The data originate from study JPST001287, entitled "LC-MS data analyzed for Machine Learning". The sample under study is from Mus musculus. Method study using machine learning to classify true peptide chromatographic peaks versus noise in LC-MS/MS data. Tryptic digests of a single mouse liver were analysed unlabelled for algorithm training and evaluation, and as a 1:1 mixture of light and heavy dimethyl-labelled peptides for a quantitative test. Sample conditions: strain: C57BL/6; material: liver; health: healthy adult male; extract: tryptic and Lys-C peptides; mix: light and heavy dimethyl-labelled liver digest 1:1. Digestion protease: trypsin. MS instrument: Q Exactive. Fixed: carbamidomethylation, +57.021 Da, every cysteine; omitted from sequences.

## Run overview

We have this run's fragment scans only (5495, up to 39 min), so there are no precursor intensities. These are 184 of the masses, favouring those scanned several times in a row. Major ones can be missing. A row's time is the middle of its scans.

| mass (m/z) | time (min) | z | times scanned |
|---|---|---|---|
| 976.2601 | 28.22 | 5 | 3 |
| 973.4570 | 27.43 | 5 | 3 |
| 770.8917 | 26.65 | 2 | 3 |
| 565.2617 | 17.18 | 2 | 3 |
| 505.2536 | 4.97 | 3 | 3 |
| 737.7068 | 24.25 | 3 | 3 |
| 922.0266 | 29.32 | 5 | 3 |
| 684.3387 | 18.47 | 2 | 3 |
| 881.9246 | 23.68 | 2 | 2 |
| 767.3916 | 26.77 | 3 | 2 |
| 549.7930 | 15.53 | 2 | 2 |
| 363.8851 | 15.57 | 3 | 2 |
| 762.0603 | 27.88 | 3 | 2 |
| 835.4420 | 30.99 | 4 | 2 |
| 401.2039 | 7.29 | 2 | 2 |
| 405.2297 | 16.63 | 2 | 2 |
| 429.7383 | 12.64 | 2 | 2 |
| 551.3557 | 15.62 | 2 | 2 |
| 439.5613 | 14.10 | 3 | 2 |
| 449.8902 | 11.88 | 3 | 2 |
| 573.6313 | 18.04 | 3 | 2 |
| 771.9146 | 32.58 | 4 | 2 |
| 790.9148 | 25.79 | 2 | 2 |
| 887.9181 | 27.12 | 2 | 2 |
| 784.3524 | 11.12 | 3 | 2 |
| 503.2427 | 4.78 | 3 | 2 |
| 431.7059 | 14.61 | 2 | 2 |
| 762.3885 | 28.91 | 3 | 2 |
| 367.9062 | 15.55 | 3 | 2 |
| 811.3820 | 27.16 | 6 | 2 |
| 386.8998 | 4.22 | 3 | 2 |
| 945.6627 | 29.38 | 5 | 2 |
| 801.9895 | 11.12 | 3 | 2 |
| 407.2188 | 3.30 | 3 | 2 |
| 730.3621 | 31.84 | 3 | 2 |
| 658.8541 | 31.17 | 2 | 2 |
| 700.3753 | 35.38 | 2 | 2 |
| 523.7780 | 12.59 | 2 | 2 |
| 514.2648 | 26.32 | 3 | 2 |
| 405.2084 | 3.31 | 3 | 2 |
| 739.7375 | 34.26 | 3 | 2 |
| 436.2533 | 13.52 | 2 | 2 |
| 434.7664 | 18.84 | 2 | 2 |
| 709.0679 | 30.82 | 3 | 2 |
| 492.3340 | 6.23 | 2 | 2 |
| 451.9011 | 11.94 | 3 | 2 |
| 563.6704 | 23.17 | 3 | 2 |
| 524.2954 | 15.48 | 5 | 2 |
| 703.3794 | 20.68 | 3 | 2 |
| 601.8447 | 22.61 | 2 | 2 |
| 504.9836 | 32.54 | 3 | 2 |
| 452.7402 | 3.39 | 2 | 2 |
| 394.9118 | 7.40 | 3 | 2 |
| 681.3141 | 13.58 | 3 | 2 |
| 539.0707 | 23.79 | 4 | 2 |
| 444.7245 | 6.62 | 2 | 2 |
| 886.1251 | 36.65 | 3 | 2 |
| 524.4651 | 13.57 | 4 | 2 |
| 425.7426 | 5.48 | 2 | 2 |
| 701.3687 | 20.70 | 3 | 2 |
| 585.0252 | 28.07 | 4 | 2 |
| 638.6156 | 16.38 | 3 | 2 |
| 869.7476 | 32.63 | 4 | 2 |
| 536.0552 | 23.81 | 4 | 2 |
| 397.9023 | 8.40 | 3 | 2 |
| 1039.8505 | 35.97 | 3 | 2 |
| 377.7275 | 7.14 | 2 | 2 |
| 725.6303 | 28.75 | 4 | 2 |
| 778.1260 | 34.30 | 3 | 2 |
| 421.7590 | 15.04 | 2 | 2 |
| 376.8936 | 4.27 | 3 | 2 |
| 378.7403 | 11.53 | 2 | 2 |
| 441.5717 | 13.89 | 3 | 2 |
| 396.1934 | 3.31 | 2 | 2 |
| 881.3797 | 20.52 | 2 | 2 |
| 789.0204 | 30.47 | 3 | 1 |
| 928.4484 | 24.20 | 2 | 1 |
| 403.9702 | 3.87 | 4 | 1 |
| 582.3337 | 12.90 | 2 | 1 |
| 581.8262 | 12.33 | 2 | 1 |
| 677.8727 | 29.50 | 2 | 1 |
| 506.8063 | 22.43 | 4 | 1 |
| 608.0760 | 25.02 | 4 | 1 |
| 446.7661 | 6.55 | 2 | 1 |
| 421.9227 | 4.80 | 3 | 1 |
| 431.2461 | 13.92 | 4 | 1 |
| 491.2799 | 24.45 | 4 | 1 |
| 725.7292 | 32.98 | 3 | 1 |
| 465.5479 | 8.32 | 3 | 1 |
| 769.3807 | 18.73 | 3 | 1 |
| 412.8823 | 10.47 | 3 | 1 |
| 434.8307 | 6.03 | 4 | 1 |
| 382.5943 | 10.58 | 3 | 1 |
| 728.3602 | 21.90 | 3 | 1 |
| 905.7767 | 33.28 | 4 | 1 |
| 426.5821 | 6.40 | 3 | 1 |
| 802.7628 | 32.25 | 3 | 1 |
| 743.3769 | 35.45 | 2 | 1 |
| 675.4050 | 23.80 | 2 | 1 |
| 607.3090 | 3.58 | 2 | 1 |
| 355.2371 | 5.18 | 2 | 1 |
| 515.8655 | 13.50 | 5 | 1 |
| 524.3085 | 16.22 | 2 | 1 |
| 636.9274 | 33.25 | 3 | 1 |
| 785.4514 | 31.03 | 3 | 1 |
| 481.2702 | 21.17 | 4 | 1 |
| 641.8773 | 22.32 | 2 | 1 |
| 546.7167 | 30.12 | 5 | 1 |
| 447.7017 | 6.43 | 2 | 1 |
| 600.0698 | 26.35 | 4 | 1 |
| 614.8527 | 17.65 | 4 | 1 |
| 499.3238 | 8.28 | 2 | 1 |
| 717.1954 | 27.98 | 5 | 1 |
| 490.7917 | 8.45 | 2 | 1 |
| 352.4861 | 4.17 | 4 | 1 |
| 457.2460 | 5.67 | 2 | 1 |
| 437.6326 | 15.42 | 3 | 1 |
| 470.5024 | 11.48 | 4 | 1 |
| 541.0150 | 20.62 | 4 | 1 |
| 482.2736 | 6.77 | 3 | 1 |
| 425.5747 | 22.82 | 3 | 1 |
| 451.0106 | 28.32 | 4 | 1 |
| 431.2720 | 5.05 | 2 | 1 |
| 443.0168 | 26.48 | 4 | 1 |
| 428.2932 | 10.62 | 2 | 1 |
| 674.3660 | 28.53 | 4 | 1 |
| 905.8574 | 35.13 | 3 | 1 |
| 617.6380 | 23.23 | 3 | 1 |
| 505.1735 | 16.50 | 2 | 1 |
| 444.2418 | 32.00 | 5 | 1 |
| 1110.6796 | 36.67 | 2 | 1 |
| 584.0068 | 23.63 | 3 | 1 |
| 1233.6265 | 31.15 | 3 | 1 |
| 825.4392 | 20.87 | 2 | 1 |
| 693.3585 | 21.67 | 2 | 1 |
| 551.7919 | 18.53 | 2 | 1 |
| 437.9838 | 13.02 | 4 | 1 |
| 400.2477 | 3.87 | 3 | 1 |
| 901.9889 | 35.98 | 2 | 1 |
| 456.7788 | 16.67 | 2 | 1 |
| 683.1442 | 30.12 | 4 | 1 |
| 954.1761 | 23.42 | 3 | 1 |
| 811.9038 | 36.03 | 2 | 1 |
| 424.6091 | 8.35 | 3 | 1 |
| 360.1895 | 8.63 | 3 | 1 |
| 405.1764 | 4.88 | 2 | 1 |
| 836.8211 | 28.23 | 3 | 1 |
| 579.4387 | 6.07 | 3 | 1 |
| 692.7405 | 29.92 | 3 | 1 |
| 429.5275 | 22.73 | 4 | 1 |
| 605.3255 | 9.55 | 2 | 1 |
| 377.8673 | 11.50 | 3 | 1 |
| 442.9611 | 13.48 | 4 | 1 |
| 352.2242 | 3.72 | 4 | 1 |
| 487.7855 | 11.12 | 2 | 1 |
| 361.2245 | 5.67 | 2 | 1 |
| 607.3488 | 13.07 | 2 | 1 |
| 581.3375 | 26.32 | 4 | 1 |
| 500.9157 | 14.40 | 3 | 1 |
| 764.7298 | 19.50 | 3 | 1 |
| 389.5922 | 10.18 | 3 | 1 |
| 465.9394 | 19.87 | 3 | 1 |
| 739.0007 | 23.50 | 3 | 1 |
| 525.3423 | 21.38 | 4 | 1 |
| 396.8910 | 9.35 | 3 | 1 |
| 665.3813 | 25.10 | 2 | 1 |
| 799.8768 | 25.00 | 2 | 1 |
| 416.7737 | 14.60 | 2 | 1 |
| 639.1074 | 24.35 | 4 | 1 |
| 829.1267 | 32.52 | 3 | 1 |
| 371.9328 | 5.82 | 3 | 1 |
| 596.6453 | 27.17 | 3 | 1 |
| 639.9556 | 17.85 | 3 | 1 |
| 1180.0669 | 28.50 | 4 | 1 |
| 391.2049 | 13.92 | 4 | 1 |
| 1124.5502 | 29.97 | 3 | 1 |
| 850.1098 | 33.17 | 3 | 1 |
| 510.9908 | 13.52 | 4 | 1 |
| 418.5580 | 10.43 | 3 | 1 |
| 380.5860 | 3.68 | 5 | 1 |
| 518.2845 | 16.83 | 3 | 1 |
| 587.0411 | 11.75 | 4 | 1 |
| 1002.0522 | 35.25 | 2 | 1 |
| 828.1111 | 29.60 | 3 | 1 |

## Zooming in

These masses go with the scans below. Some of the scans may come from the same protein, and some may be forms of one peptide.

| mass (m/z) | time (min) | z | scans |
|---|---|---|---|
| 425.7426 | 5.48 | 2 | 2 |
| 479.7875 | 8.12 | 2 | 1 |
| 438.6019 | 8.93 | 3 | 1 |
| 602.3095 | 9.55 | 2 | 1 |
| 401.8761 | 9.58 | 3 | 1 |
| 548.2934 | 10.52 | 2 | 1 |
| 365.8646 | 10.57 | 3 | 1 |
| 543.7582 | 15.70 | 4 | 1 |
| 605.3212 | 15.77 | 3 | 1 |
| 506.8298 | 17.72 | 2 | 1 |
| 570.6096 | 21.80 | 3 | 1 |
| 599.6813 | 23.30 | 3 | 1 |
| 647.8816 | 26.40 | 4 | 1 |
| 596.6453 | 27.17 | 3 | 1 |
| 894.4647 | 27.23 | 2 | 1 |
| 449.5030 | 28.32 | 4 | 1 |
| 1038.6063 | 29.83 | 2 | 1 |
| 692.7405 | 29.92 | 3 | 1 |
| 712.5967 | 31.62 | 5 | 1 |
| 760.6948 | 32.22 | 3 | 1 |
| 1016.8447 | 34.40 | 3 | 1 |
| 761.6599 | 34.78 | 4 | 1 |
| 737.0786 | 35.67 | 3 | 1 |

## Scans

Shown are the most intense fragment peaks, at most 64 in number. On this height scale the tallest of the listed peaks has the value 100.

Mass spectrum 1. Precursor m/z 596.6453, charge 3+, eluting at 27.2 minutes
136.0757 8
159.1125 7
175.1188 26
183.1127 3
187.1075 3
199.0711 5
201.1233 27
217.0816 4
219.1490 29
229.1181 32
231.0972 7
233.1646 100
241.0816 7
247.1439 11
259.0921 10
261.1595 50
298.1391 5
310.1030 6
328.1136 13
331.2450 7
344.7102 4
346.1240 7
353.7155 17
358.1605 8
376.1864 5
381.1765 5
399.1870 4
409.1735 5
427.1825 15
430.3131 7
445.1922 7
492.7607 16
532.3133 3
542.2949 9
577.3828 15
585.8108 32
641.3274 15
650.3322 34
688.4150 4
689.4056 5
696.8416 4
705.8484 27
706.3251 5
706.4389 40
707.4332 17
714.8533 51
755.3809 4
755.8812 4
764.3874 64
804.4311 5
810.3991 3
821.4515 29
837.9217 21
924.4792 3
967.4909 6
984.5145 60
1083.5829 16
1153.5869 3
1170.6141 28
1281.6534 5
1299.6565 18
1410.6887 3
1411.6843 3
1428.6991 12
Explained peaks:
175.1188,y1 +R
1083.5829,y8
542.2949,y8^2
1170.6141,y9 +S
585.8108,y9^2
1299.6565,y10 +E
650.3322,y10^2
1428.6991,y11 +E
714.8533,y11^2
764.3874,y12^2 +V
837.9217,y13^2 +F
261.1595,b2 +IF
1153.5869,y9-NH3
1281.6534,y10-H2O
641.3274,y10-H2O^2
1410.6887,y11-H2O
1411.6843,y11-NH3
705.8484,y11-H2O^2
755.3809,y12-H2O^2
755.8812,y12-NH3^2
233.1646,a2
183.1127,int. SI-H2O
199.0711,int. ES-H2O
201.1233,int. SI
217.0816,int. ES
219.1490,int. FV-CO
229.1181,int. VE
231.0972,int. EE-CO
241.0816,int. EE-H2O
247.1439,int. FV
259.0921,int. EE
328.1136,int. EES-H2O
346.1240,int. EES
358.1605,int. VEE
376.1864,int. FVE
445.1922,int. VEES
136.0757,Y immonium
Best match: IFVEESIYEEFVKR (99%)
Source protein: Retinal dehydrogenase 2 (Aldh1a2, Q62148)

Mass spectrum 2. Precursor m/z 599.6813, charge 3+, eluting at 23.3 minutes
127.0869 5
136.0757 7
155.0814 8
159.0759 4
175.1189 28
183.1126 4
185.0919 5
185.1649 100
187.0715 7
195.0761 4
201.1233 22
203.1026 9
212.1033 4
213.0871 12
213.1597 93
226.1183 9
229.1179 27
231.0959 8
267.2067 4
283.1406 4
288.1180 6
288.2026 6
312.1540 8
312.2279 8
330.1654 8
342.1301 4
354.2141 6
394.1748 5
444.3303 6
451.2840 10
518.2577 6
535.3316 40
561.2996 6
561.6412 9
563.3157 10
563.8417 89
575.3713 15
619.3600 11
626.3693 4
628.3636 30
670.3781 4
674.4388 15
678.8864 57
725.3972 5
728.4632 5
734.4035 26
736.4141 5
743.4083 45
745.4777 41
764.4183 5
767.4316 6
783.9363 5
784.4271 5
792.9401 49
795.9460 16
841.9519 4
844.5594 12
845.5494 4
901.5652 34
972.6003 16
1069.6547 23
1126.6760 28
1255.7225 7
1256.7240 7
Explained peaks:
175.1189,y1 +R
288.2026,y2 +L
444.3303,y3 +K[Dimethyl]
575.3713,y4 +M
674.4388,y5 +V
745.4777,y6 +A
901.5652,y8 +GV
451.2840,y8^2
972.6003,y9 +A
1069.6547,y10 +P
535.3316,y10^2
1126.6760,y11 +G
563.8417,y11^2
1255.7225,y12 +E
628.3636,y12^2
678.8864,y13^2 +T
743.4083,y14^2 +E
792.9401,y15^2 +V
213.1597,b2 +VL
312.2279,b3 +V
619.3600,y12-H2O^2
670.3781,y13-NH3^2
734.4035,y14-H2O^2
783.9363,y15-H2O^2
784.4271,y15-NH3^2
185.1649,a2
127.0869,int. GP-CO
155.0814,int. GP
159.0759,int. EG-CO
187.0715,int. EG
201.1233,int. VE-CO
203.1026,int. ET-CO
213.0871,int. ET-H2O
226.1183,int. GPA
229.1179,int. VE
231.0959,int. ET
283.1406,int. GPAG
288.1180,int. TEG
312.1540,int. VET-H2O
330.1654,int. VET
1256.7240,y12 13C
Best match: VLVETEGPAGVAVMK[Dimethyl]LR (90%)
Source protein: Enoyl-CoA delta isomerase 1, mitochondrial (Eci1, P42125)

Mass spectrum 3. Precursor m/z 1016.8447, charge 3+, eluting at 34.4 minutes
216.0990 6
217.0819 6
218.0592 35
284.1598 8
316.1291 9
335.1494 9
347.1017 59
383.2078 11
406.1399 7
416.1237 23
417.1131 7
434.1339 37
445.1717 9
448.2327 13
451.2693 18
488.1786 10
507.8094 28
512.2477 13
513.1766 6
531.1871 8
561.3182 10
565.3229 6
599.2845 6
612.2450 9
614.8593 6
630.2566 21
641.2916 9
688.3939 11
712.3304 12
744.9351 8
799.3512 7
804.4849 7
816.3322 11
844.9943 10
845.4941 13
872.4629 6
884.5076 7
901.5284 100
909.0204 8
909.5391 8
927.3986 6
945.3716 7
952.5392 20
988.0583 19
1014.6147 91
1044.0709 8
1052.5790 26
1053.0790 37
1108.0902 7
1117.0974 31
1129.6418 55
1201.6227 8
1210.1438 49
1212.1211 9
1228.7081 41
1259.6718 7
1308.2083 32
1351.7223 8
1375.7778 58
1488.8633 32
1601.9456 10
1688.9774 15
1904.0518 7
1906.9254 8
Explained peaks:
335.1494,y2 +CR
448.2327,y3 +I
561.3182,y4 +I
804.4849,y6 +SK[Dimethyl]
901.5284,y7 +P
451.2693,y7^2
1014.6147,y8 +I
507.8094,y8^2
1129.6418,y9 +D
565.3229,y9^2
1228.7081,y10 +V
614.8593,y10^2
1375.7778,y11 +F
688.3939,y11^2
1488.8633,y12 +L
744.9351,y12^2
1601.9456,y13 +L
1688.9774,y14 +S
844.9943,y14^2
909.0204,y15^2 +Q
1904.0518,y16 +S
952.5392,y16^2
988.0583,y17^2 +A
1052.5790,y18^2 +E
1117.0974,y19^2 +E
1210.1438,y20^2 +W
1259.6718,y21^2 +V
1308.2083,y22^2 +P
1351.7223,y23^2 +S
218.0592,b2 +CG
347.1017,b3 +E
434.1339,b4 +S
531.1871,b5 +P
630.2566,b6 +V
816.3322,b7 +W
945.3716,b8 +E
884.5076,y7-NH3
1044.0709,y18-NH3^2
1108.0902,y19-H2O^2
1201.6227,y20-NH3^2
416.1237,b4-H2O
513.1766,b5-H2O
612.2450,b6-H2O
406.1399,a4
216.0990,int. SQ
217.0819,int. ES
284.1598,int. SPV
316.1291,int. WE
383.2078,int. PVW
445.1717,int. WEE
512.2477,int. PVWE
641.2916,int. PVWEE
712.3304,int. PVWEEA
845.4941,y14^2 13C
1053.0790,y18^2 13C
Best match: CGESPVWEEASQSLLFVDIPSK[Dimethyl]IICR (85%); alternatively another sequence or form (15%)
Source protein: Regucalcin (Rgn, Q64374)

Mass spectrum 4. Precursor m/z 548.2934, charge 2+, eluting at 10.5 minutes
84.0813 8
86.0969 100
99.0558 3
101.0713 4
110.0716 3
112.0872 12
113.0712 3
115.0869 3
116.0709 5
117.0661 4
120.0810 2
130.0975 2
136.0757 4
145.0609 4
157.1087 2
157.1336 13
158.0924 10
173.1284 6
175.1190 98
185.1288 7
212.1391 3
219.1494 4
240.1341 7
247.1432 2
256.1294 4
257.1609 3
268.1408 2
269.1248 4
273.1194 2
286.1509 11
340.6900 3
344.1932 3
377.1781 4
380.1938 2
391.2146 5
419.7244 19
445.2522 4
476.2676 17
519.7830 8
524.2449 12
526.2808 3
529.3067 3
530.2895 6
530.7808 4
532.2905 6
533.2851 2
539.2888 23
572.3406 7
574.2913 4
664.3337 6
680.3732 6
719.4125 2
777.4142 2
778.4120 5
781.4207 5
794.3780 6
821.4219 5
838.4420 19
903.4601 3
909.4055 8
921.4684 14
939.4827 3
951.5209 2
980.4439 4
Explained peaks:
175.1190,y1 +R
377.1781,y3 +SD
524.2449,y4 +F
680.3732,y5 +K[Dimethyl]
340.6900,y5^2
781.4207,y6 +T
391.2146,y6^2
838.4420,y7 +G
419.7244,y7^2
951.5209,y8 +I
476.2676,y8^2
519.7830,y9^2 +S
145.0609,b2 +GS
572.3406,b6
719.4125,b7 +F
921.4684,b9 +SD
157.1087,y1-H2O
158.0924,y1-NH3
273.1194,y2-NH3
821.4219,y7-NH3
240.1341,b3-H2O
903.4601,b9-H2O
117.0661,a2
539.2888,parent-H2O^2
86.0969,L/I immonium
112.0872,R-NH3 immonium
120.0810,F immonium
Best match: GSIGTK[Dimethyl]FSDR (90%)
Source protein: Sterol carrier protein 2 (Scp2, P32020)

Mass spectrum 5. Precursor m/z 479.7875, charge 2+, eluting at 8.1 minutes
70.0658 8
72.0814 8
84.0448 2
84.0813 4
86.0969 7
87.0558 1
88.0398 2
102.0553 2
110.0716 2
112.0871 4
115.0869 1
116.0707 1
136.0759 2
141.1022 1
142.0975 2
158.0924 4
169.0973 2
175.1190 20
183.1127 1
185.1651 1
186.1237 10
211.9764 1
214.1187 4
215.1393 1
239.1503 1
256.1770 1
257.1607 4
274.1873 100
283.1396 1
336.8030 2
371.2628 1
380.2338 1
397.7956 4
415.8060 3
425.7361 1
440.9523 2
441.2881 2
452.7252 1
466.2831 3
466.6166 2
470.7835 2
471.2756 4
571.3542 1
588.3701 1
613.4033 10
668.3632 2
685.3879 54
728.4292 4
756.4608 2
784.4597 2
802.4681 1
Explained peaks: no assignments
Best match: unknown

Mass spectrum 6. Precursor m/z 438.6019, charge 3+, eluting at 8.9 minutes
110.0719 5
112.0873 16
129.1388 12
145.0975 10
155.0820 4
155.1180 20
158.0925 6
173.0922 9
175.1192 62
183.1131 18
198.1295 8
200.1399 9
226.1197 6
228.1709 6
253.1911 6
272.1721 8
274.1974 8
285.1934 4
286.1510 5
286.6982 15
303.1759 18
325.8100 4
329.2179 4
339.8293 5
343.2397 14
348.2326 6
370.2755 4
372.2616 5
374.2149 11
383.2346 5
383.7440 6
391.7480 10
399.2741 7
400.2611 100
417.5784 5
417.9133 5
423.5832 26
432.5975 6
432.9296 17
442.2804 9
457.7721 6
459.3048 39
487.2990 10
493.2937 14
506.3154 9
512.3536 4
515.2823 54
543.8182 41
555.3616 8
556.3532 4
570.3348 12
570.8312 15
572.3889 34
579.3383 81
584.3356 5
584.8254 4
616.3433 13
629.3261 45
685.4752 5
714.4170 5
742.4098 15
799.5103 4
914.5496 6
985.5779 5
Explained peaks:
175.1192,y1 +R
303.1759,y2 +Q
459.3048,y3 +K[Dimethyl]
572.3889,y4 +I
286.6982,y4^2
685.4752,y5 +L
343.2397,y5^2
799.5103,y6 +N
914.5496,y7 +D
457.7721,y7^2
985.5779,y8 +A
493.2937,y8^2
543.8182,y9^2 +T
579.3383,y10^2 +A
228.1709,b2 +K[Dimethyl]A
329.2179,b3 +T
400.2611,b4 +A
515.2823,b5 +D
629.3261,b6 +N
742.4098,b7 +L
506.3154,b9^2 +IK[Dimethyl]
158.0925,y1-NH3
286.1510,y2-NH3
442.2804,y3-NH3
555.3616,y4-NH3
391.7480,y6-NH3^2
383.2346,b4-NH3
129.1388,a1
372.2616,a4
714.4170,a7
432.5975,parent-H2O^3
432.9296,parent-NH3^3
145.0975,int. AT-CO
155.0820,int. AT-H2O
173.0922,int. AT
285.1934,int. K[Dimethyl]Q
112.0873,R-NH3 immonium
Best match: K[Dimethyl]ATADNLIK[Dimethyl]QR (90%)
Source protein: Enoyl-CoA delta isomerase 1, mitochondrial (Eci1, P42125)

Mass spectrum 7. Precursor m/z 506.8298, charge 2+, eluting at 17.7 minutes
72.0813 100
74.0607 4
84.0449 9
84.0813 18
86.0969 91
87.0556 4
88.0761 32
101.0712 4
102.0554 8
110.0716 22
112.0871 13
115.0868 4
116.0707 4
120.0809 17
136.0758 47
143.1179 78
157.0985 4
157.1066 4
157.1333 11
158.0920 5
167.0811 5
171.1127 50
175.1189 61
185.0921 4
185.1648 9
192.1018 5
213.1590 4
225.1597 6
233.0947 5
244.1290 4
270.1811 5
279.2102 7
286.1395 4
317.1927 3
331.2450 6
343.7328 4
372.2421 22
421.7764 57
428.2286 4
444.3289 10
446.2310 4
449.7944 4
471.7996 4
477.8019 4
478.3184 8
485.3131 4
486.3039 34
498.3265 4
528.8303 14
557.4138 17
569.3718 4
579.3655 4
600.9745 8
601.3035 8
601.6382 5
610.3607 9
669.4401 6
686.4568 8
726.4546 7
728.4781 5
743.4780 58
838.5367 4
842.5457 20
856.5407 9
Explained peaks:
175.1189,y1 +R
331.2450,y2 +K[Dimethyl]
444.3289,y3 +I
557.4138,y4 +I
279.2102,y4^2
686.4568,y5 +E
343.7328,y5^2
743.4780,y6 +G
372.2421,y6^2
842.5457,y7 +V
421.7764,y7^2
478.3184,y8^2 +L
171.1127,b2 +GL
270.1811,b3 +V
838.5367,b8
157.1066,y1-H2O
158.0920,y1-NH3
726.4546,y6-NH3
143.1179,a2
157.0985,int. VG
185.1648,int. LV-CO
213.1590,int. LV
286.1395,int. VGE
72.0813,V immonium
84.0449,E-H2O immonium
86.0969,L/I immonium
102.0554,E immonium
112.0871,R-NH3 immonium
Best match: GLVGEIIK[Dimethyl]R (90%)
Source protein: Nucleoside diphosphate kinase B (Nme2, Q01768) (or a close relative)

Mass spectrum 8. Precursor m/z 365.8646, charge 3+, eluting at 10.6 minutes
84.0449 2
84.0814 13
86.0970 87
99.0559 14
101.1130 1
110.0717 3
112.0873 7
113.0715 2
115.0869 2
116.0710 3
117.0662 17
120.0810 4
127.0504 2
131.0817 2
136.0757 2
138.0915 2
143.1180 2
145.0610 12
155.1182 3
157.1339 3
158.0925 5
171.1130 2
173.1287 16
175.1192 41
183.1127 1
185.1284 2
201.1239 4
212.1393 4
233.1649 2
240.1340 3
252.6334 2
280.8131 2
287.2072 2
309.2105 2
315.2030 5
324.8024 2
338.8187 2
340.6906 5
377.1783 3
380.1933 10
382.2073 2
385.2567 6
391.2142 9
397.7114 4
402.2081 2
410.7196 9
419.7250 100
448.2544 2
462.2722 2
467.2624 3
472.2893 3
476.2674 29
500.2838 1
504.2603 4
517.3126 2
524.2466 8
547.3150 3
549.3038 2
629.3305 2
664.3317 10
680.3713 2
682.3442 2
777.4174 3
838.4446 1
Same neutral mass as scan 4, in a different charge state and at about the same time. The peaks in common include that scan's y3, y4, y5, y5^2, y6^2, y7, y7^2 and y8^2.
Explained peaks:
175.1192,y1 +R
377.1783,y3 +SD
524.2466,y4 +F
680.3713,y5 +K[Dimethyl]
340.6906,y5^2
391.2142,y6^2 +T
838.4446,y7 +G
419.7250,y7^2
476.2674,y8^2 +I
145.0610,b2 +GS
158.0925,y1-NH3
382.2073,y6-H2O^2
410.7196,y7-H2O^2
467.2624,y8-H2O^2
127.0504,b2-H2O
240.1340,b3-H2O
117.0662,a2
143.1180,int. IG-CO
171.1130,int. IG
173.1287,int. SI-CO
183.1127,int. SI-H2O
201.1239,int. SI
315.2030,int. GTK[Dimethyl]
462.2722,int. GTK[Dimethyl]F
86.0970,L/I immonium
112.0873,R-NH3 immonium
120.0810,F immonium
Best match: GSIGTK[Dimethyl]FSDR (90%)
Source protein: Sterol carrier protein 2 (Scp2, P32020)

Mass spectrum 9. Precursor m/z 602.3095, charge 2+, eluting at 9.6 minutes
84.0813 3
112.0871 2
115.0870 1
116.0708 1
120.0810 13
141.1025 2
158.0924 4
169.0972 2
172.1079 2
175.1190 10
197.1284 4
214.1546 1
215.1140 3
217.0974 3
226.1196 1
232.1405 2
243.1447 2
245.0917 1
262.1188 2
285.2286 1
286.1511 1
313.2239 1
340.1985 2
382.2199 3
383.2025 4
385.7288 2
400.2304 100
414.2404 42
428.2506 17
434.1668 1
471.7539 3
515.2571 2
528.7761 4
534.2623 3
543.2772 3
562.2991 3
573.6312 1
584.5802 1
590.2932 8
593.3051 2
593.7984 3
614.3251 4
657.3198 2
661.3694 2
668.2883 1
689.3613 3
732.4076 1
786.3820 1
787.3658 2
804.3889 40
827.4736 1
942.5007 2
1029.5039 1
Explained peaks:
175.1190,y1 +R
232.1405,y2 +G
400.2304,y4 +PA
515.2571,y5 +D
614.3251,y6 +V
385.7288,y7^2 +K[Dimethyl]
827.4736,y8 +G
414.2404,y8^2
942.5007,y9 +D
471.7539,y9^2
528.7761,y10^2 +N
262.1188,b2 +FN
434.1668,b4 +DG
590.2932,b5 +K[Dimethyl]
689.3613,b6 +V
804.3889,b7 +D
1029.5039,b10 +PAG
158.0924,y1-NH3
215.1140,y2-NH3
286.1511,y3-NH3
382.2199,y4-H2O
383.2025,y4-NH3
245.0917,b2-NH3
786.3820,b7-H2O
787.3658,b7-NH3
562.2991,a5
661.3694,a6
593.3051,parent-H2O^2
593.7984,parent-NH3^2
141.1025,int. PA-CO
169.0972,int. PA
214.1546,int. GK[Dimethyl]
226.1196,int. PAG
313.2239,int. GK[Dimethyl]V
428.2506,int. DGK[Dimethyl]V
112.0871,R-NH3 immonium
120.0810,F immonium
Best match: FNDGK[Dimethyl]VDPAGR (90%)
Source protein: Regucalcin (Rgn, Q64374)

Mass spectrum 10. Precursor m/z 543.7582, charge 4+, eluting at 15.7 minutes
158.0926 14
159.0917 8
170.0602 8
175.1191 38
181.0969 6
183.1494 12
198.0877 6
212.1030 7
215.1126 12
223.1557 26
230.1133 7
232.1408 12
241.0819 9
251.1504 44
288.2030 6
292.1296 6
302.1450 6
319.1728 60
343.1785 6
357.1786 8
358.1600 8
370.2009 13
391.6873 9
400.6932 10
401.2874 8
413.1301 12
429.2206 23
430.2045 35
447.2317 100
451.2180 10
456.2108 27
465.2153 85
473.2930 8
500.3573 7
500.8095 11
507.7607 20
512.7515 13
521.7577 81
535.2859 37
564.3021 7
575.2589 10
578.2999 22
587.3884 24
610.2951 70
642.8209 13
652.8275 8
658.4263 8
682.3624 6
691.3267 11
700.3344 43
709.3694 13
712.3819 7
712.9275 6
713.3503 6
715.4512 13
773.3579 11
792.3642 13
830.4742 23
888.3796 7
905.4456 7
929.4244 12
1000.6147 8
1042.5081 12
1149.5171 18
Explained peaks:
175.1191,y1 +R
232.1408,y2 +G
319.1728,y3 +S
447.2317,y4 +Q
610.2951,y5 +Y
773.3579,y6 +Y
888.3796,y7 +D
251.1504,b2 +HL
713.3503,b6
357.1786,b6^2
400.6932,b7^2 +S
929.4244,b8 +E
465.2153,b8^2
1042.5081,b9 +L
521.7577,b9^2
578.2999,b10^2 +L
642.8209,b11^2 +E
700.3344,b12^2 +D
158.0926,y1-NH3
215.1126,y2-NH3
302.1450,y3-NH3
429.2206,y4-H2O
430.2045,y4-NH3
370.2009,b3-H2O
391.6873,b7-H2O^2
456.2108,b8-H2O^2
512.7515,b9-H2O^2
691.3267,b12-H2O^2
223.1557,a2
292.1296,int. YQ
358.1600,int. LED
Best match: HLHSTHSELLEDYYQSGR (99%)
Source protein: ATP-binding cassette sub-family D member 3 (Abcd3, P55096)

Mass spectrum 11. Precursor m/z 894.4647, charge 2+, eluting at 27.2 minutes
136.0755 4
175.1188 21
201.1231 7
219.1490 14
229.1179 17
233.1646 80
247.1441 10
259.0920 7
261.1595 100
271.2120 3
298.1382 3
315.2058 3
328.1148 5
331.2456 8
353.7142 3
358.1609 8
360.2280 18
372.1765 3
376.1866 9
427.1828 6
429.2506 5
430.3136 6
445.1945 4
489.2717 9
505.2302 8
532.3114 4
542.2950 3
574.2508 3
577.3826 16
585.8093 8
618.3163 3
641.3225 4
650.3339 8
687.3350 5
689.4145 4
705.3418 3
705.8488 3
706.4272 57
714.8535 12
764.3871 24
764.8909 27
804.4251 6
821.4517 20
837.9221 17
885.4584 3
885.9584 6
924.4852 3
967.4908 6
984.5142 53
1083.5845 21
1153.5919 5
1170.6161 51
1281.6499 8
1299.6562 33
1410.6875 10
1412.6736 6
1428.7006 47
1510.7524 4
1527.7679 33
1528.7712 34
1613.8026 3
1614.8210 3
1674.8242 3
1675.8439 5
The same neutral mass as scan 1, in a different charge state and at about the same time. The peaks in common include that scan's y9, y9^2, y10, y10^2, y11, y11^2, y12^2 and y13^2.
Explained peaks:
175.1188,y1 +R
1083.5845,y8
542.2950,y8^2
1170.6161,y9 +S
585.8093,y9^2
1299.6562,y10 +E
650.3339,y10^2
1428.7006,y11 +E
714.8535,y11^2
1527.7679,y12 +V
764.3871,y12^2
1674.8242,y13 +F
837.9221,y13^2
261.1595,b2 +IF
360.2280,b3 +V
489.2717,b4 +E
618.3163,b5 +E
705.3418,b6 +S
1613.8026,b13
1153.5919,y9-NH3
1281.6499,y10-H2O
641.3225,y10-H2O^2
1410.6875,y11-H2O
705.8488,y11-H2O^2
1510.7524,y12-NH3
687.3350,b6-H2O
233.1646,a2
885.4584,parent-H2O^2
885.9584,parent-NH3^2
201.1231,int. SI
219.1490,int. FV-CO
229.1179,int. VE
247.1441,int. FV
259.0920,int. EE
358.1609,int. VEE
376.1866,int. FVE
445.1945,int. VEES
505.2302,int. FVEE
136.0755,Y immonium
764.8909,y12^2 13C
1528.7712,y12 13C
Best match: IFVEESIYEEFVKR (99%)
Source protein: Retinal dehydrogenase 2 (Aldh1a2, Q62148)

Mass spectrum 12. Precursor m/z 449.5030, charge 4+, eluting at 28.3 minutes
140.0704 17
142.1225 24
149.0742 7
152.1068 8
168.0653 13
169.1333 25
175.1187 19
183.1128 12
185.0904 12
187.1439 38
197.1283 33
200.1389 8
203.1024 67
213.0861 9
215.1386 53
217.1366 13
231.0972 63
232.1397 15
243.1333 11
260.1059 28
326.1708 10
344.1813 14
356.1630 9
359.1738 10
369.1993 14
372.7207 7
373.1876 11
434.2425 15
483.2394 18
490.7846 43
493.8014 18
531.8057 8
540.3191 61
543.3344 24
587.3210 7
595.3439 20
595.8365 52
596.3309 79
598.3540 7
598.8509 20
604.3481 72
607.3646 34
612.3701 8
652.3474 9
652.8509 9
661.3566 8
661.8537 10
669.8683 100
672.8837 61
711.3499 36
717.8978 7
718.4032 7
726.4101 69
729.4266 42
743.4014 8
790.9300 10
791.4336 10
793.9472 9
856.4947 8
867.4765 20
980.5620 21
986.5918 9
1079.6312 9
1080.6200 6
Explained peaks:
175.1187,y1 +R
232.1397,y2 +G
369.1993,y3 +H
483.2394,y4 +N
596.3309,y5 +L
711.3499,y6 +D
867.4765,y7 +K[Dimethyl]
434.2425,y7^2
980.5620,y8 +L
490.7846,y8^2
1079.6312,y9 +V
540.3191,y9^2
604.3481,y10^2 +Q
669.8683,y11^2 +M
726.4101,y12^2 +L
790.9300,y13^2 +E
215.1386,b2 +IT
344.1813,b3 +E
531.8057,y9-NH3^2
595.3439,y10-H2O^2
595.8365,y10-NH3^2
661.3566,y11-NH3^2
717.8978,y12-NH3^2
197.1283,b2-H2O
326.1708,b3-H2O
187.1439,a2
203.1024,int. TE-CO
213.0861,int. TE-H2O
231.0972,int. TE
243.1333,int. EL
260.1059,int. MQ
359.1738,int. MQV
373.1876,int. LMQ
661.8537,y11-NH3^2 13C
718.4032,y12-NH3^2 13C
791.4336,y13^2 13C
Best match: ITELMQVLK[Dimethyl]DLNHGR (90%)
Source protein: ATP-binding cassette sub-family D member 3 (Abcd3, P55096)

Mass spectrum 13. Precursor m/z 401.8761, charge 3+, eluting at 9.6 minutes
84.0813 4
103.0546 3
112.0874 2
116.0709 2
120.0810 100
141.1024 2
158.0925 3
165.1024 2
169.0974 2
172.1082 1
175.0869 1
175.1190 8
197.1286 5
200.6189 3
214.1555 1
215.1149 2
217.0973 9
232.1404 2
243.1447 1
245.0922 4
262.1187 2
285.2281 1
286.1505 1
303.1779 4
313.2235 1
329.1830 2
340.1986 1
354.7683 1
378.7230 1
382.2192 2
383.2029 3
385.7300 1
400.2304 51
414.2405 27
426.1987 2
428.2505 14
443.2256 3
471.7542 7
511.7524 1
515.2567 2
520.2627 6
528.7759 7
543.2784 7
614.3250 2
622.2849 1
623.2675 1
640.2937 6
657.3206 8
The same neutral mass as scan 9, at another charge and at about the same time. Recurring here: scan 9's y2, y4, y5, y6, y7^2, y8^2, y9^2 and y10^2.
Explained peaks:
175.1190,y1 +R
232.1404,y2 +G
303.1779,y3 +A
400.2304,y4 +P
200.6189,y4^2
515.2567,y5 +D
614.3250,y6 +V
385.7300,y7^2 +K[Dimethyl]
414.2405,y8^2 +G
471.7542,y9^2 +D
528.7759,y10^2 +N
262.1187,b2 +FN
158.0925,y1-NH3
215.1149,y2-NH3
286.1505,y3-NH3
382.2192,y4-H2O
383.2029,y4-NH3
520.2627,y10-NH3^2
245.0922,b2-NH3
141.1024,int. PA-CO
169.0974,int. PA
214.1555,int. GK[Dimethyl]
313.2235,int. GK[Dimethyl]V
329.1830,int. DGK[Dimethyl]
428.2505,int. DGK[Dimethyl]V
443.2256,int. NDGK[Dimethyl]
112.0874,R-NH3 immonium
120.0810,F immonium
Best match: FNDGK[Dimethyl]VDPAGR (90%)
Source protein: Regucalcin (Rgn, Q64374)

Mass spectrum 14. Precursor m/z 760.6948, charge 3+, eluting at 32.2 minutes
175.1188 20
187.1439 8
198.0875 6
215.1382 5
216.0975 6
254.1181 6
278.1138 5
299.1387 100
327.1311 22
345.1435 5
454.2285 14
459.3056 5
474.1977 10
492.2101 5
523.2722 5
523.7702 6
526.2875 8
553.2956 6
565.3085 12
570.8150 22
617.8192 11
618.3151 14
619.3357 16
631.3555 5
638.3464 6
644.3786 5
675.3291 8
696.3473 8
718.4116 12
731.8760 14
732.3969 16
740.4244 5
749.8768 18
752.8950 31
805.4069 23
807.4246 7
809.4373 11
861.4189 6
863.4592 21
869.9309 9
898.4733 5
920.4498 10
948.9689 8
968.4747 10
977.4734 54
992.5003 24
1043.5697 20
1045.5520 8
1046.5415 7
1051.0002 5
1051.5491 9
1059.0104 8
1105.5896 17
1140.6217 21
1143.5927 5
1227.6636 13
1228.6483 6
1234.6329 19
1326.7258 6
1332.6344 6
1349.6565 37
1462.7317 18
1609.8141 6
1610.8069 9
Explained peaks:
175.1188,y1 +R
459.3056,y3 +QK[Dimethyl]
619.3357,y4 +C
863.4592,y6 +ML
992.5003,y7 +E
1105.5896,y8 +L
553.2956,y8^2
1234.6329,y9 +E
617.8192,y9^2
1349.6565,y10 +D
675.3291,y10^2
1462.7317,y11 +I
731.8760,y11^2
1609.8141,y12 +F
805.4069,y12^2
869.9309,y13^2 +E
920.4498,y14^2 +T
948.9689,y15^2 +G
977.4734,y16^2 +G
1059.0104,y17^2 +Y
327.1311,b2 +YY
1332.6344,y10-NH3
861.4189,y13-NH3^2
968.4747,y16-H2O^2
299.1387,a2
198.0875,int. GGT-H2O
216.0975,int. GGT
278.1138,int. YGG
345.1435,int. GGTE
618.3151,y9^2 13C
1610.8069,y12 13C
Best match: YYGGTEFIDELEMLCQK[Dimethyl]R (90%)
Source protein: Serine hydroxymethyltransferase, cytosolic (Shmt1, P50431)

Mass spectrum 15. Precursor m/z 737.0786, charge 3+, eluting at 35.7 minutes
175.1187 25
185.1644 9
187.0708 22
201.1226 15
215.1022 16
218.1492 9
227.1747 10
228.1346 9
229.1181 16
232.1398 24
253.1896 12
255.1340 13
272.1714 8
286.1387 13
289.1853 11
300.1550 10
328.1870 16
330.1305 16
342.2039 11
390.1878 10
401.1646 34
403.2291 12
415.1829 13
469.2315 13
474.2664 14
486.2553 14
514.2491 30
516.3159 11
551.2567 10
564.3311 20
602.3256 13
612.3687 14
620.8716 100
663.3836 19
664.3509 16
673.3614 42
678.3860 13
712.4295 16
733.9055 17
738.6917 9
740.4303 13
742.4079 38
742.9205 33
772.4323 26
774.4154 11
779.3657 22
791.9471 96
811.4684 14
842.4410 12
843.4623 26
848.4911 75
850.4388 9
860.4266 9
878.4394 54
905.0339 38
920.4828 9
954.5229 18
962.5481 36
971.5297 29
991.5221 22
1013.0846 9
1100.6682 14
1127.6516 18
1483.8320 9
Explained peaks:
175.1187,y1 +R
232.1398,y2 +G
474.2664,y4 +LE
602.3256,y5 +Q
673.3614,y6 +A
772.4323,y7 +V
843.4623,y8 +A
971.5297,y9 +Q
1127.6516,y10 +K[Dimethyl]
564.3311,y10^2
620.8716,y11^2 +L
678.3860,y12^2 +D
1483.8320,y13 +Q
742.4079,y13^2
791.9471,y14^2 +V
848.4911,y15^2 +I
905.0339,y16^2 +L
962.5481,y17^2 +D
187.0708,b2 +AD
286.1387,b3 +V
401.1646,b4 +D
514.2491,b5 +L
733.9055,y13-NH3^2
486.2553,a5
201.1226,int. DL-CO
215.1022,int. DV
227.1747,int. LI
228.1346,int. VQ
229.1181,int. DL
300.1550,int. LEG
328.1870,int. VDL
330.1305,int. DVD
342.2039,int. DLI
Best match: ADVDLIVQDLK[Dimethyl]QAVAQLEGR (90%)
Source protein: Selenocysteine lyase (Scly, Q9JLI6)

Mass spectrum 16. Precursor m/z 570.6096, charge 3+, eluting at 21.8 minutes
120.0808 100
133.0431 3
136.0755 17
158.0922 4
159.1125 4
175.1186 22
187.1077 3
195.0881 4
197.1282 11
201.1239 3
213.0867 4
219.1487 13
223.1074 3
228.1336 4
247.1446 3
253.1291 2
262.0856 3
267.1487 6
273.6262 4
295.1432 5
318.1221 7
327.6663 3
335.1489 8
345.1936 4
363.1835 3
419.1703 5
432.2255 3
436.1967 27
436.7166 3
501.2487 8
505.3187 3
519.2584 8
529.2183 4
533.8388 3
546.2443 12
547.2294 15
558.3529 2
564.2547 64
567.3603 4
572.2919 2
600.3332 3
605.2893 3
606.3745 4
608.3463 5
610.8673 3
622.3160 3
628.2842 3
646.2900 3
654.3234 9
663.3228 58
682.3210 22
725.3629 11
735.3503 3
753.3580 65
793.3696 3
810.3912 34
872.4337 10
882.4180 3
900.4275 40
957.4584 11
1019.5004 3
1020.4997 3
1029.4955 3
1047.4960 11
Explained peaks:
175.1186,y1 +R
335.1489,y2 +C
436.1967,y3 +T
564.2547,y4 +Q
663.3228,y5 +V
810.3912,y6 +F
957.4584,y7 +F
345.1936,b3 +GK[Dimethyl]M
432.2255,b4 +S
519.2584,b5 +S
682.3210,b6 +Y
753.3580,b7 +A
900.4275,b8 +F
1047.4960,b9 +F
158.0922,y1-NH3
318.1221,y2-NH3
419.1703,y3-NH3
546.2443,y4-H2O
547.2294,y4-NH3
273.6262,y4-H2O^2
646.2900,y5-NH3
793.3696,y6-NH3
197.1282,b2-NH3
501.2487,b5-H2O
735.3503,b7-H2O
882.4180,b8-H2O
654.3234,a6
725.3629,a7
872.4337,a8
1019.5004,a9
219.1487,int. FV-CO
228.1336,int. VQ
247.1446,int. FV
262.0856,int. TC
267.1487,int. FF-CO
295.1432,int. FF
120.0808,F immonium
133.0431,C(cam) immonium
136.0755,Y immonium
1020.4997,a9 13C
Best match: GK[Dimethyl]MSSYAFFVQTCR (85%); alternatively another sequence or form (15%)
Source protein: High mobility group protein B1 (Hmgb1, P63158) (or a close relative)

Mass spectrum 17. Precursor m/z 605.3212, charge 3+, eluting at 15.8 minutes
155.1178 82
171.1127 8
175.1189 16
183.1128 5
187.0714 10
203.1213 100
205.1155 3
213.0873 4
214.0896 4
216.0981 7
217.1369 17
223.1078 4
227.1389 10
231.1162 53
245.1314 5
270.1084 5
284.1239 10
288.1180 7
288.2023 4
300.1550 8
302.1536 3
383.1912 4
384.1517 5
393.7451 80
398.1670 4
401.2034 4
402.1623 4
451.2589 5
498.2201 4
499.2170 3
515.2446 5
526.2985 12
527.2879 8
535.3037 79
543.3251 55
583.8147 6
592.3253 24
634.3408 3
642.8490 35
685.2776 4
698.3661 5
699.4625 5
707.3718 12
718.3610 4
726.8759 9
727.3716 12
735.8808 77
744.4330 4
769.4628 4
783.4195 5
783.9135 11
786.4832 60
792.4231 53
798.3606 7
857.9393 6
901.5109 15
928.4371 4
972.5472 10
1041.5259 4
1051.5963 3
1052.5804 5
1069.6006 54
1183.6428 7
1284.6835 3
Explained peaks:
175.1189,y1 +R
288.2023,y2 +I
543.3251,y5 +PGT
786.4832,y7 +SK[Dimethyl]
393.7451,y7^2
901.5109,y8 +D
451.2589,y8^2
972.5472,y9 +A
1069.6006,y10 +P
535.3037,y10^2
1183.6428,y11 +N
592.3253,y11^2
1284.6835,y12 +T
642.8490,y12^2
707.3718,y13^2 +E
735.8808,y14^2 +G
792.4231,y15^2 +L
857.9393,y16^2 +M
231.1162,b2 +VM
526.2985,y5-NH3
769.4628,y7-NH3
1051.5963,y10-H2O
1052.5804,y10-NH3
583.8147,y11-NH3^2
634.3408,y12-NH3^2
698.3661,y13-H2O^2
726.8759,y14-H2O^2
727.3716,y14-NH3^2
783.4195,y15-H2O^2
783.9135,y15-NH3^2
203.1213,a2
171.1127,int. LG
187.0714,int. GE
216.0981,int. TN
217.1369,int. ML-CO
245.1314,int. ML
270.1084,int. GET-H2O
284.1239,int. PAD
288.1180,int. GET
300.1550,int. LGE
302.1536,int. MLG
398.1670,int. NPAD
401.2034,int. LGET
402.1623,int. GETN
Best match: VMLGETNPADSK[Dimethyl]PGTIR (90%)
Source protein: Nucleoside diphosphate kinase B (Nme2, Q01768) (or a close relative)

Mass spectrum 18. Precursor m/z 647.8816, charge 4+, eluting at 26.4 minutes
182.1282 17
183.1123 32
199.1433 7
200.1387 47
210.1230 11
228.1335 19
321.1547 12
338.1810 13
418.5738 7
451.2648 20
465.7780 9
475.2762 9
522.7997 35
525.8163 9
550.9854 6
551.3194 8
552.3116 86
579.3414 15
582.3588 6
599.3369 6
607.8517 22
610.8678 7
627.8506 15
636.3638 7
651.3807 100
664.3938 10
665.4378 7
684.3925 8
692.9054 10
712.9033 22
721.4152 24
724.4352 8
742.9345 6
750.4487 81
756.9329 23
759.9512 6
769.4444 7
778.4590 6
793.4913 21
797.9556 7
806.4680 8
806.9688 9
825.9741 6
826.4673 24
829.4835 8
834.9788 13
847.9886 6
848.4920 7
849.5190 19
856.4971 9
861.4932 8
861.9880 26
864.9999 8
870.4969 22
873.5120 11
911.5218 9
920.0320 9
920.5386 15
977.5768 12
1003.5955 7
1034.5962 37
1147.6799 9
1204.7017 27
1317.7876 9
Explained peaks:
338.1810,y2 +YR
451.2648,y3 +L
552.3116,y4 +T
651.3807,y5 +V
750.4487,y6 +V
849.5190,y7 +V
977.5768,y9 +GA
1034.5962,y10 +G
1147.6799,y11 +L
1204.7017,y12 +G
1317.7876,y13 +L
228.1335,b2 +QV
579.3414,b11^2
636.3638,b12^2 +N
692.9054,b13^2 +L
721.4152,b14^2 +G
806.4680,b16^2 +LG
834.9788,b17^2 +G
870.4969,b18^2 +A
920.0320,b19^2 +V
321.1547,y2-NH3
210.1230,b2-H2O
1003.5955,b10-NH3
627.8506,b12-NH3^2
684.3925,b13-NH3^2
712.9033,b14-NH3^2
769.4444,b15-NH3^2
797.9556,b16-NH3^2
825.9741,b17-H2O^2
826.4673,b17-NH3^2
861.4932,b18-H2O^2
861.9880,b18-NH3^2
911.5218,b19-NH3^2
200.1387,a2
199.1433,int. VV
806.9688,b16^2 13C
920.5386,b19^2 13C
Best match: QVPGAK[Dimethyl]VALQHNLGLGGAVVVTLYR (80%); alternatively another sequence or form (20%)
Source protein: Sterol carrier protein 2 (Scp2, P32020), if the peptide is right

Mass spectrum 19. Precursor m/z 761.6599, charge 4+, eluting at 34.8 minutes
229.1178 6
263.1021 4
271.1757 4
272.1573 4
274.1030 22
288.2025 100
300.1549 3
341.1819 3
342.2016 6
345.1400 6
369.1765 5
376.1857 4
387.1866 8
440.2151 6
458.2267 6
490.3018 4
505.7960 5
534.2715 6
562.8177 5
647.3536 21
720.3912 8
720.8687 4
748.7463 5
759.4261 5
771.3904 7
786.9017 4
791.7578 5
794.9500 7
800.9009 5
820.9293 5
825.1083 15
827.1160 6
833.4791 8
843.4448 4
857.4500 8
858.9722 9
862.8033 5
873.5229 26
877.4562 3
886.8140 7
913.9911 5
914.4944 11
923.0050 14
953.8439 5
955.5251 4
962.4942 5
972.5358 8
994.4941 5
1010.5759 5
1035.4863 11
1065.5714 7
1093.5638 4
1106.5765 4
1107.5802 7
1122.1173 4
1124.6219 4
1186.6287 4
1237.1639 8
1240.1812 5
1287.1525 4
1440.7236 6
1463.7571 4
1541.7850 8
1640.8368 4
Explained peaks:
288.2025,y2 +LR
534.2715,y4 +MD
647.3536,y5 +L
873.5229,y7 +LI
1010.5759,y8 +H
505.7960,y8^2
1124.6219,y9 +N
562.8177,y9^2
1440.7236,y13
720.8687,y13^2
1541.7850,y14 +T
771.3904,y14^2
1640.8368,y15 +V
820.9293,y15^2
877.4562,y16^2 +I
955.5251,y17^2 +K[Dimethyl]
1065.5714,y19^2 +GY
1122.1173,y20^2 +L
1186.6287,y21^2 +E
1237.1639,y22^2 +T
825.1083,y22^3
862.8033,y23^3 +L
953.8439,y26^3 +SDA
272.1573,b3 +ALS
387.1866,b4 +D
458.2267,b5 +A
914.4944,b9
271.1757,y2-NH3
1107.5802,y9-NH3
369.1765,b4-H2O
440.2151,b5-H2O
229.1178,int. DL
274.1030,int. SDA
300.1549,int. DAL
490.3018,int. LGYK[Dimethyl]
Best match: ALSDALTELGYK[Dimethyl]IVTGGSDNHLILMDLR (90%)
Source protein: Serine hydroxymethyltransferase, cytosolic (Shmt1, P50431)

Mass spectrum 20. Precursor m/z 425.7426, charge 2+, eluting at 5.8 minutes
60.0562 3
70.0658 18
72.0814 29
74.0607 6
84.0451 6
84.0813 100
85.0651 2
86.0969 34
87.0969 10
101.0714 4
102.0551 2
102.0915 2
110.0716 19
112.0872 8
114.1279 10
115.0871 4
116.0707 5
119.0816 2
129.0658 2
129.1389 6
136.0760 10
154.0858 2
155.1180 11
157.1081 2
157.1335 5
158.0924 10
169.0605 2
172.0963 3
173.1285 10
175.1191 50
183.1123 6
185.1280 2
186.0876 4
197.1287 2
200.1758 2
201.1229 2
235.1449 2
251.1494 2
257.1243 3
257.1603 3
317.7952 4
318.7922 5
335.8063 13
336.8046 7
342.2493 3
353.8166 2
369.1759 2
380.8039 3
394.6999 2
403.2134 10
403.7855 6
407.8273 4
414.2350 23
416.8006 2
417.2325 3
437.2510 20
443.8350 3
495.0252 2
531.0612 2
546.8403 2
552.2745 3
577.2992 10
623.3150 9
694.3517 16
Explained peaks:
175.1191,y1 +R
437.2510,y3 +YV
552.2745,y4 +D
623.3150,y5 +A
694.3517,y6 +A
157.1335,b1 +[Dimethyl]-K
414.2350,b4 +AAD
577.2992,b5 +Y
157.1081,y1-H2O
158.0924,y1-NH3
257.1603,y2-NH3
129.1389,a1
200.1758,a2
417.2325,parent-NH3^2
72.0814,V immonium
84.0813,K-NH3 immonium
112.0872,R-NH3 immonium
136.0760,Y immonium
Best match: [Dimethyl]-KAADYVR (85%); alternatively K[Dimethyl]AADYVR (5%)
Source protein: Mitochondrial pyruvate carrier 1 (Mpc1, P63030)

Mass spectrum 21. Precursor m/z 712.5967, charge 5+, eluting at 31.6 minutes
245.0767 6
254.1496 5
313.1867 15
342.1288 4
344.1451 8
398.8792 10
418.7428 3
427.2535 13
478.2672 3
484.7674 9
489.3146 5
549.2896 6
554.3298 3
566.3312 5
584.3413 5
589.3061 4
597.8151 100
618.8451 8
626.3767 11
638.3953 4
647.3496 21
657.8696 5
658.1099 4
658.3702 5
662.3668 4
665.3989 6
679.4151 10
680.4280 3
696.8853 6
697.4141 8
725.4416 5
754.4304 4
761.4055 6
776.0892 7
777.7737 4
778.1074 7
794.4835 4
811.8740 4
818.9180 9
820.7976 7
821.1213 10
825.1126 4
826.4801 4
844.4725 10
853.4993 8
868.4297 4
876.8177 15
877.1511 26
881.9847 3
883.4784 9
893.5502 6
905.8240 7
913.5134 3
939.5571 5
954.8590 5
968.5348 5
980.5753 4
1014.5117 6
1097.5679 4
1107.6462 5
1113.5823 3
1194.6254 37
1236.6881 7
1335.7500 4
Explained peaks:
489.3146,y4
626.3767,y5 +H
725.4416,y6 +V
853.4993,y7 +Q
427.2535,y7^2
968.5348,y8 +D
484.7674,y8^2
1097.5679,y9 +E
549.2896,y9^2
1194.6254,y10 +P
597.8151,y10^2
398.8792,y10^3
647.3496,y11^2 +V
696.8853,y12^2 +V
761.4055,y13^2 +E
818.9180,y14^2 +D
777.7737,y21^3
844.4725,y23^3 +AE
876.8177,y24^3 +P
905.8240,y25^3 +S
954.8590,y26^3 +F
313.1867,b3 +ALQ
584.3413,b6 +LGT
418.7428,y7-NH3^2
589.3061,y10-NH3^2
566.3312,b6-H2O
679.4151,b7-H2O
826.4801,b8-H2O
913.5134,b9-H2O
245.0767,int. DE
342.1288,int. PED
344.1451,int. VDE
778.1074,y21^3 13C
877.1511,y24^3 13C
Best match: ALQLGTLFSPAEALK[Dimethyl]VGVVDEVVPEDQVHSK[Dimethyl]AR (75%); alternatively another sequence or form (25%)
Source protein: Enoyl-CoA delta isomerase 1, mitochondrial (Eci1, P42125), if the peptide is right

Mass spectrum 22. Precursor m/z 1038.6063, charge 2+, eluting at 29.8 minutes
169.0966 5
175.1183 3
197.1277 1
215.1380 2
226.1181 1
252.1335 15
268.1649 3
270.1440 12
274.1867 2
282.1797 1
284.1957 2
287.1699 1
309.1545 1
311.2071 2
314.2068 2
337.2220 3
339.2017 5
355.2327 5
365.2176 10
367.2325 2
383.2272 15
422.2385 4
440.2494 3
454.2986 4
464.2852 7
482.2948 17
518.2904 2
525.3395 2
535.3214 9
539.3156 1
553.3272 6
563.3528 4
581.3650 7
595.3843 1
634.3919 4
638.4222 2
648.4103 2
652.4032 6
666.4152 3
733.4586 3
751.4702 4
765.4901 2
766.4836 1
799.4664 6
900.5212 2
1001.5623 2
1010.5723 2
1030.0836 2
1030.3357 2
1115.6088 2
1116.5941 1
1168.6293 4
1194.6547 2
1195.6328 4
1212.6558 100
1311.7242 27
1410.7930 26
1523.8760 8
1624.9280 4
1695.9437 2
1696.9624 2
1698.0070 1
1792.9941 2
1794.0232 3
Explained peaks:
175.1183,y1 +R
518.2904,y4 +TIE
799.4664,y7 +PAL
900.5212,y8 +T
1001.5623,y9 +T
1115.6088,y10 +N
1212.6558,y11 +P
1311.7242,y12 +V
1410.7930,y13 +V
1523.8760,y14 +I
1624.9280,y15 +T
1695.9437,y16 +A
1792.9941,y17 +P
284.1957,b3 +LGI
553.3272,b6 +PAT
666.4152,b7 +I
765.4901,b8 +V
1194.6547,y11-H2O
1195.6328,y11-NH3
535.3214,b6-H2O
648.4103,b7-H2O
525.3395,a6
638.4222,a7
1030.0836,parent-NH3^2
169.0966,int. PA
197.1277,int. VP
215.1380,int. TI
252.1335,int. PAT-H2O
268.1649,int. GIP
270.1440,int. PAT
282.1797,int. IPA
314.2068,int. TIV
339.2017,int. GIPA
383.2272,int. IPAT
482.2948,int. PATIV
581.3650,int. PATIVV
Best match: LGIPATIVVPNTTPALTIER (99%)
Source protein: L-serine dehydratase/L-threonine deaminase (Sds, Q8VBT2)

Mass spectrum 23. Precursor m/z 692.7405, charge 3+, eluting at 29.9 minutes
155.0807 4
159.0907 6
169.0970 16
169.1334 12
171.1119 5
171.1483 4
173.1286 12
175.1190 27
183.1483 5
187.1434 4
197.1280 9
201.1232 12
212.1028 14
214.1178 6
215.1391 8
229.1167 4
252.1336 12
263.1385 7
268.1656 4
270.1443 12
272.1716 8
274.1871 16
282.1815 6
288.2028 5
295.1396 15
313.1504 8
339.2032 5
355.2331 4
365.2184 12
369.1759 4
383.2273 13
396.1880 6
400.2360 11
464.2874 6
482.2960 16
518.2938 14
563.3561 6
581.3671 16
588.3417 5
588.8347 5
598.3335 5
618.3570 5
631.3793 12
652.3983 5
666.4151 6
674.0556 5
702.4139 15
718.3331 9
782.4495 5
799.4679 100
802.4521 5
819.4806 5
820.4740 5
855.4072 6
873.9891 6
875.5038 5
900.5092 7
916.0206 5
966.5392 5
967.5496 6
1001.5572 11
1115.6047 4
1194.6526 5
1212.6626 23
Same neutral mass as scan 22, in a different charge state and at about the same time. Recurring here: scan 22's b7, y1, y4, y7, y8, y9, y10 and y11.
Explained peaks:
175.1190,y1 +R
518.2938,y4 +TIE
631.3793,y5 +L
702.4139,y6 +A
799.4679,y7 +P
400.2360,y7^2
900.5092,y8 +T
1001.5572,y9 +T
1115.6047,y10 +N
1212.6626,y11 +P
171.1119,b2 +LG
666.4151,b7
782.4495,y7-NH3
1194.6526,y11-H2O
252.1336,int. PAT-H2O
268.1656,int. GIP
270.1443,int. PAT
282.1815,int. IPA
295.1396,int. PNT-H2O
313.1504,int. PNT
339.2032,int. GIPA
383.2273,int. IPAT
482.2960,int. PATIV
581.3671,int. PATIVV
Best match: LGIPATIVVPNTTPALTIER (98%)
Source protein: L-serine dehydratase/L-threonine deaminase (Sds, Q8VBT2)

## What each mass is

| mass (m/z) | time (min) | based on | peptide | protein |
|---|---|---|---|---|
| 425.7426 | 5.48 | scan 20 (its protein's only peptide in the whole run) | [Dimethyl]-KAADYVR (site uncertain) | Mpc1 (rests on one peptide) |
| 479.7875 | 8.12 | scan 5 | unassigned | - |
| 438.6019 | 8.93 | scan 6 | K[Dimethyl]ATADNLIK[Dimethyl]QR | Eci1 |
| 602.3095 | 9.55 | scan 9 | FNDGK[Dimethyl]VDPAGR | Rgn |
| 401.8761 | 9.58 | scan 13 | FNDGK[Dimethyl]VDPAGR | Rgn |
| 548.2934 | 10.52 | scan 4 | GSIGTK[Dimethyl]FSDR | Scp2 |
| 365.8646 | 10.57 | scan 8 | GSIGTK[Dimethyl]FSDR | Scp2 |
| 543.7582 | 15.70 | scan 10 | HLHSTHSELLEDYYQSGR | Abcd3 |
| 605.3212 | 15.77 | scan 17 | VMLGETNPADSK[Dimethyl]PGTIR | Nme2 (or a close relative) |
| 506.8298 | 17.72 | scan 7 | GLVGEIIK[Dimethyl]R | Nme2 (or a close relative) |
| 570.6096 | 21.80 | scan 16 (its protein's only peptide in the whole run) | GK[Dimethyl]MSSYAFFVQTCR | Hmgb1 (or a close relative) (rests on one peptide) |
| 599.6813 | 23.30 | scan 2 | VLVETEGPAGVAVMK[Dimethyl]LR | Eci1 |
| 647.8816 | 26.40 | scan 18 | QVPGAK[Dimethyl]VALQHNLGLGGAVVVTLYR (uncertain) | Scp2, if the peptide is right |
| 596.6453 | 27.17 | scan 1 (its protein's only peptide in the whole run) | IFVEESIYEEFVKR | Aldh1a2 (rests on one peptide) |
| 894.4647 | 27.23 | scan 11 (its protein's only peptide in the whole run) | IFVEESIYEEFVKR | Aldh1a2 (rests on one peptide) |
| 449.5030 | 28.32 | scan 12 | ITELMQVLK[Dimethyl]DLNHGR | Abcd3 |
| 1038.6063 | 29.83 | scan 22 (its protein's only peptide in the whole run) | LGIPATIVVPNTTPALTIER | Sds (rests on one peptide) |
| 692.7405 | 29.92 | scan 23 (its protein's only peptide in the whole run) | LGIPATIVVPNTTPALTIER | Sds (rests on one peptide) |
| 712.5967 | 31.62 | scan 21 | ALQLGTLFSPAEALK[Dimethyl]VGVVDEVVPEDQVHSK[Dimethyl]AR (uncertain) | Eci1, if the peptide is right |
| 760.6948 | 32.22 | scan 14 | YYGGTEFIDELEMLCQK[Dimethyl]R | Shmt1 |
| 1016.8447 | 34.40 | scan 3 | CGESPVWEEASQSLLFVDIPSK[Dimethyl]IICR | Rgn |
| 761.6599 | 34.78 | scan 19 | ALSDALTELGYK[Dimethyl]IVTGGSDNHLILMDLR | Shmt1 |
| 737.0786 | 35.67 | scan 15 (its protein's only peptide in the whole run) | ADVDLIVQDLK[Dimethyl]QAVAQLEGR | Scly (rests on one peptide) |

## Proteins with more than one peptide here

- Scans 2 and 6: 2 peptides of Enoyl-CoA delta isomerase 1, mitochondrial (Eci1, P42125). These scans cover residues 34-50 and 247-257 of its 289 residues. Scan 21 may belong here too.
- Scans 3, 9 and 13: 2 peptides of Regucalcin (Rgn, Q64374). These scans cover residues 16-41 and 102-112 of its 299 residues.
- Scans 7 and 17: 2 peptides of Nucleoside diphosphate kinase B (Nme2, Q01768). These scans cover residues 19-27 and 89-105 of its 152 residues. Each could also come from a close relative.
- Scans 10 and 12: 2 peptides of ATP-binding cassette sub-family D member 3 (Abcd3, P55096). These scans cover residues 345-362 and 391-405 of its 659 residues.
- Scans 14 and 19: 2 peptides of Serine hydroxymethyltransferase, cytosolic (Shmt1, P50431). These scans cover residues 76-93 and 331-358 of its 478 residues.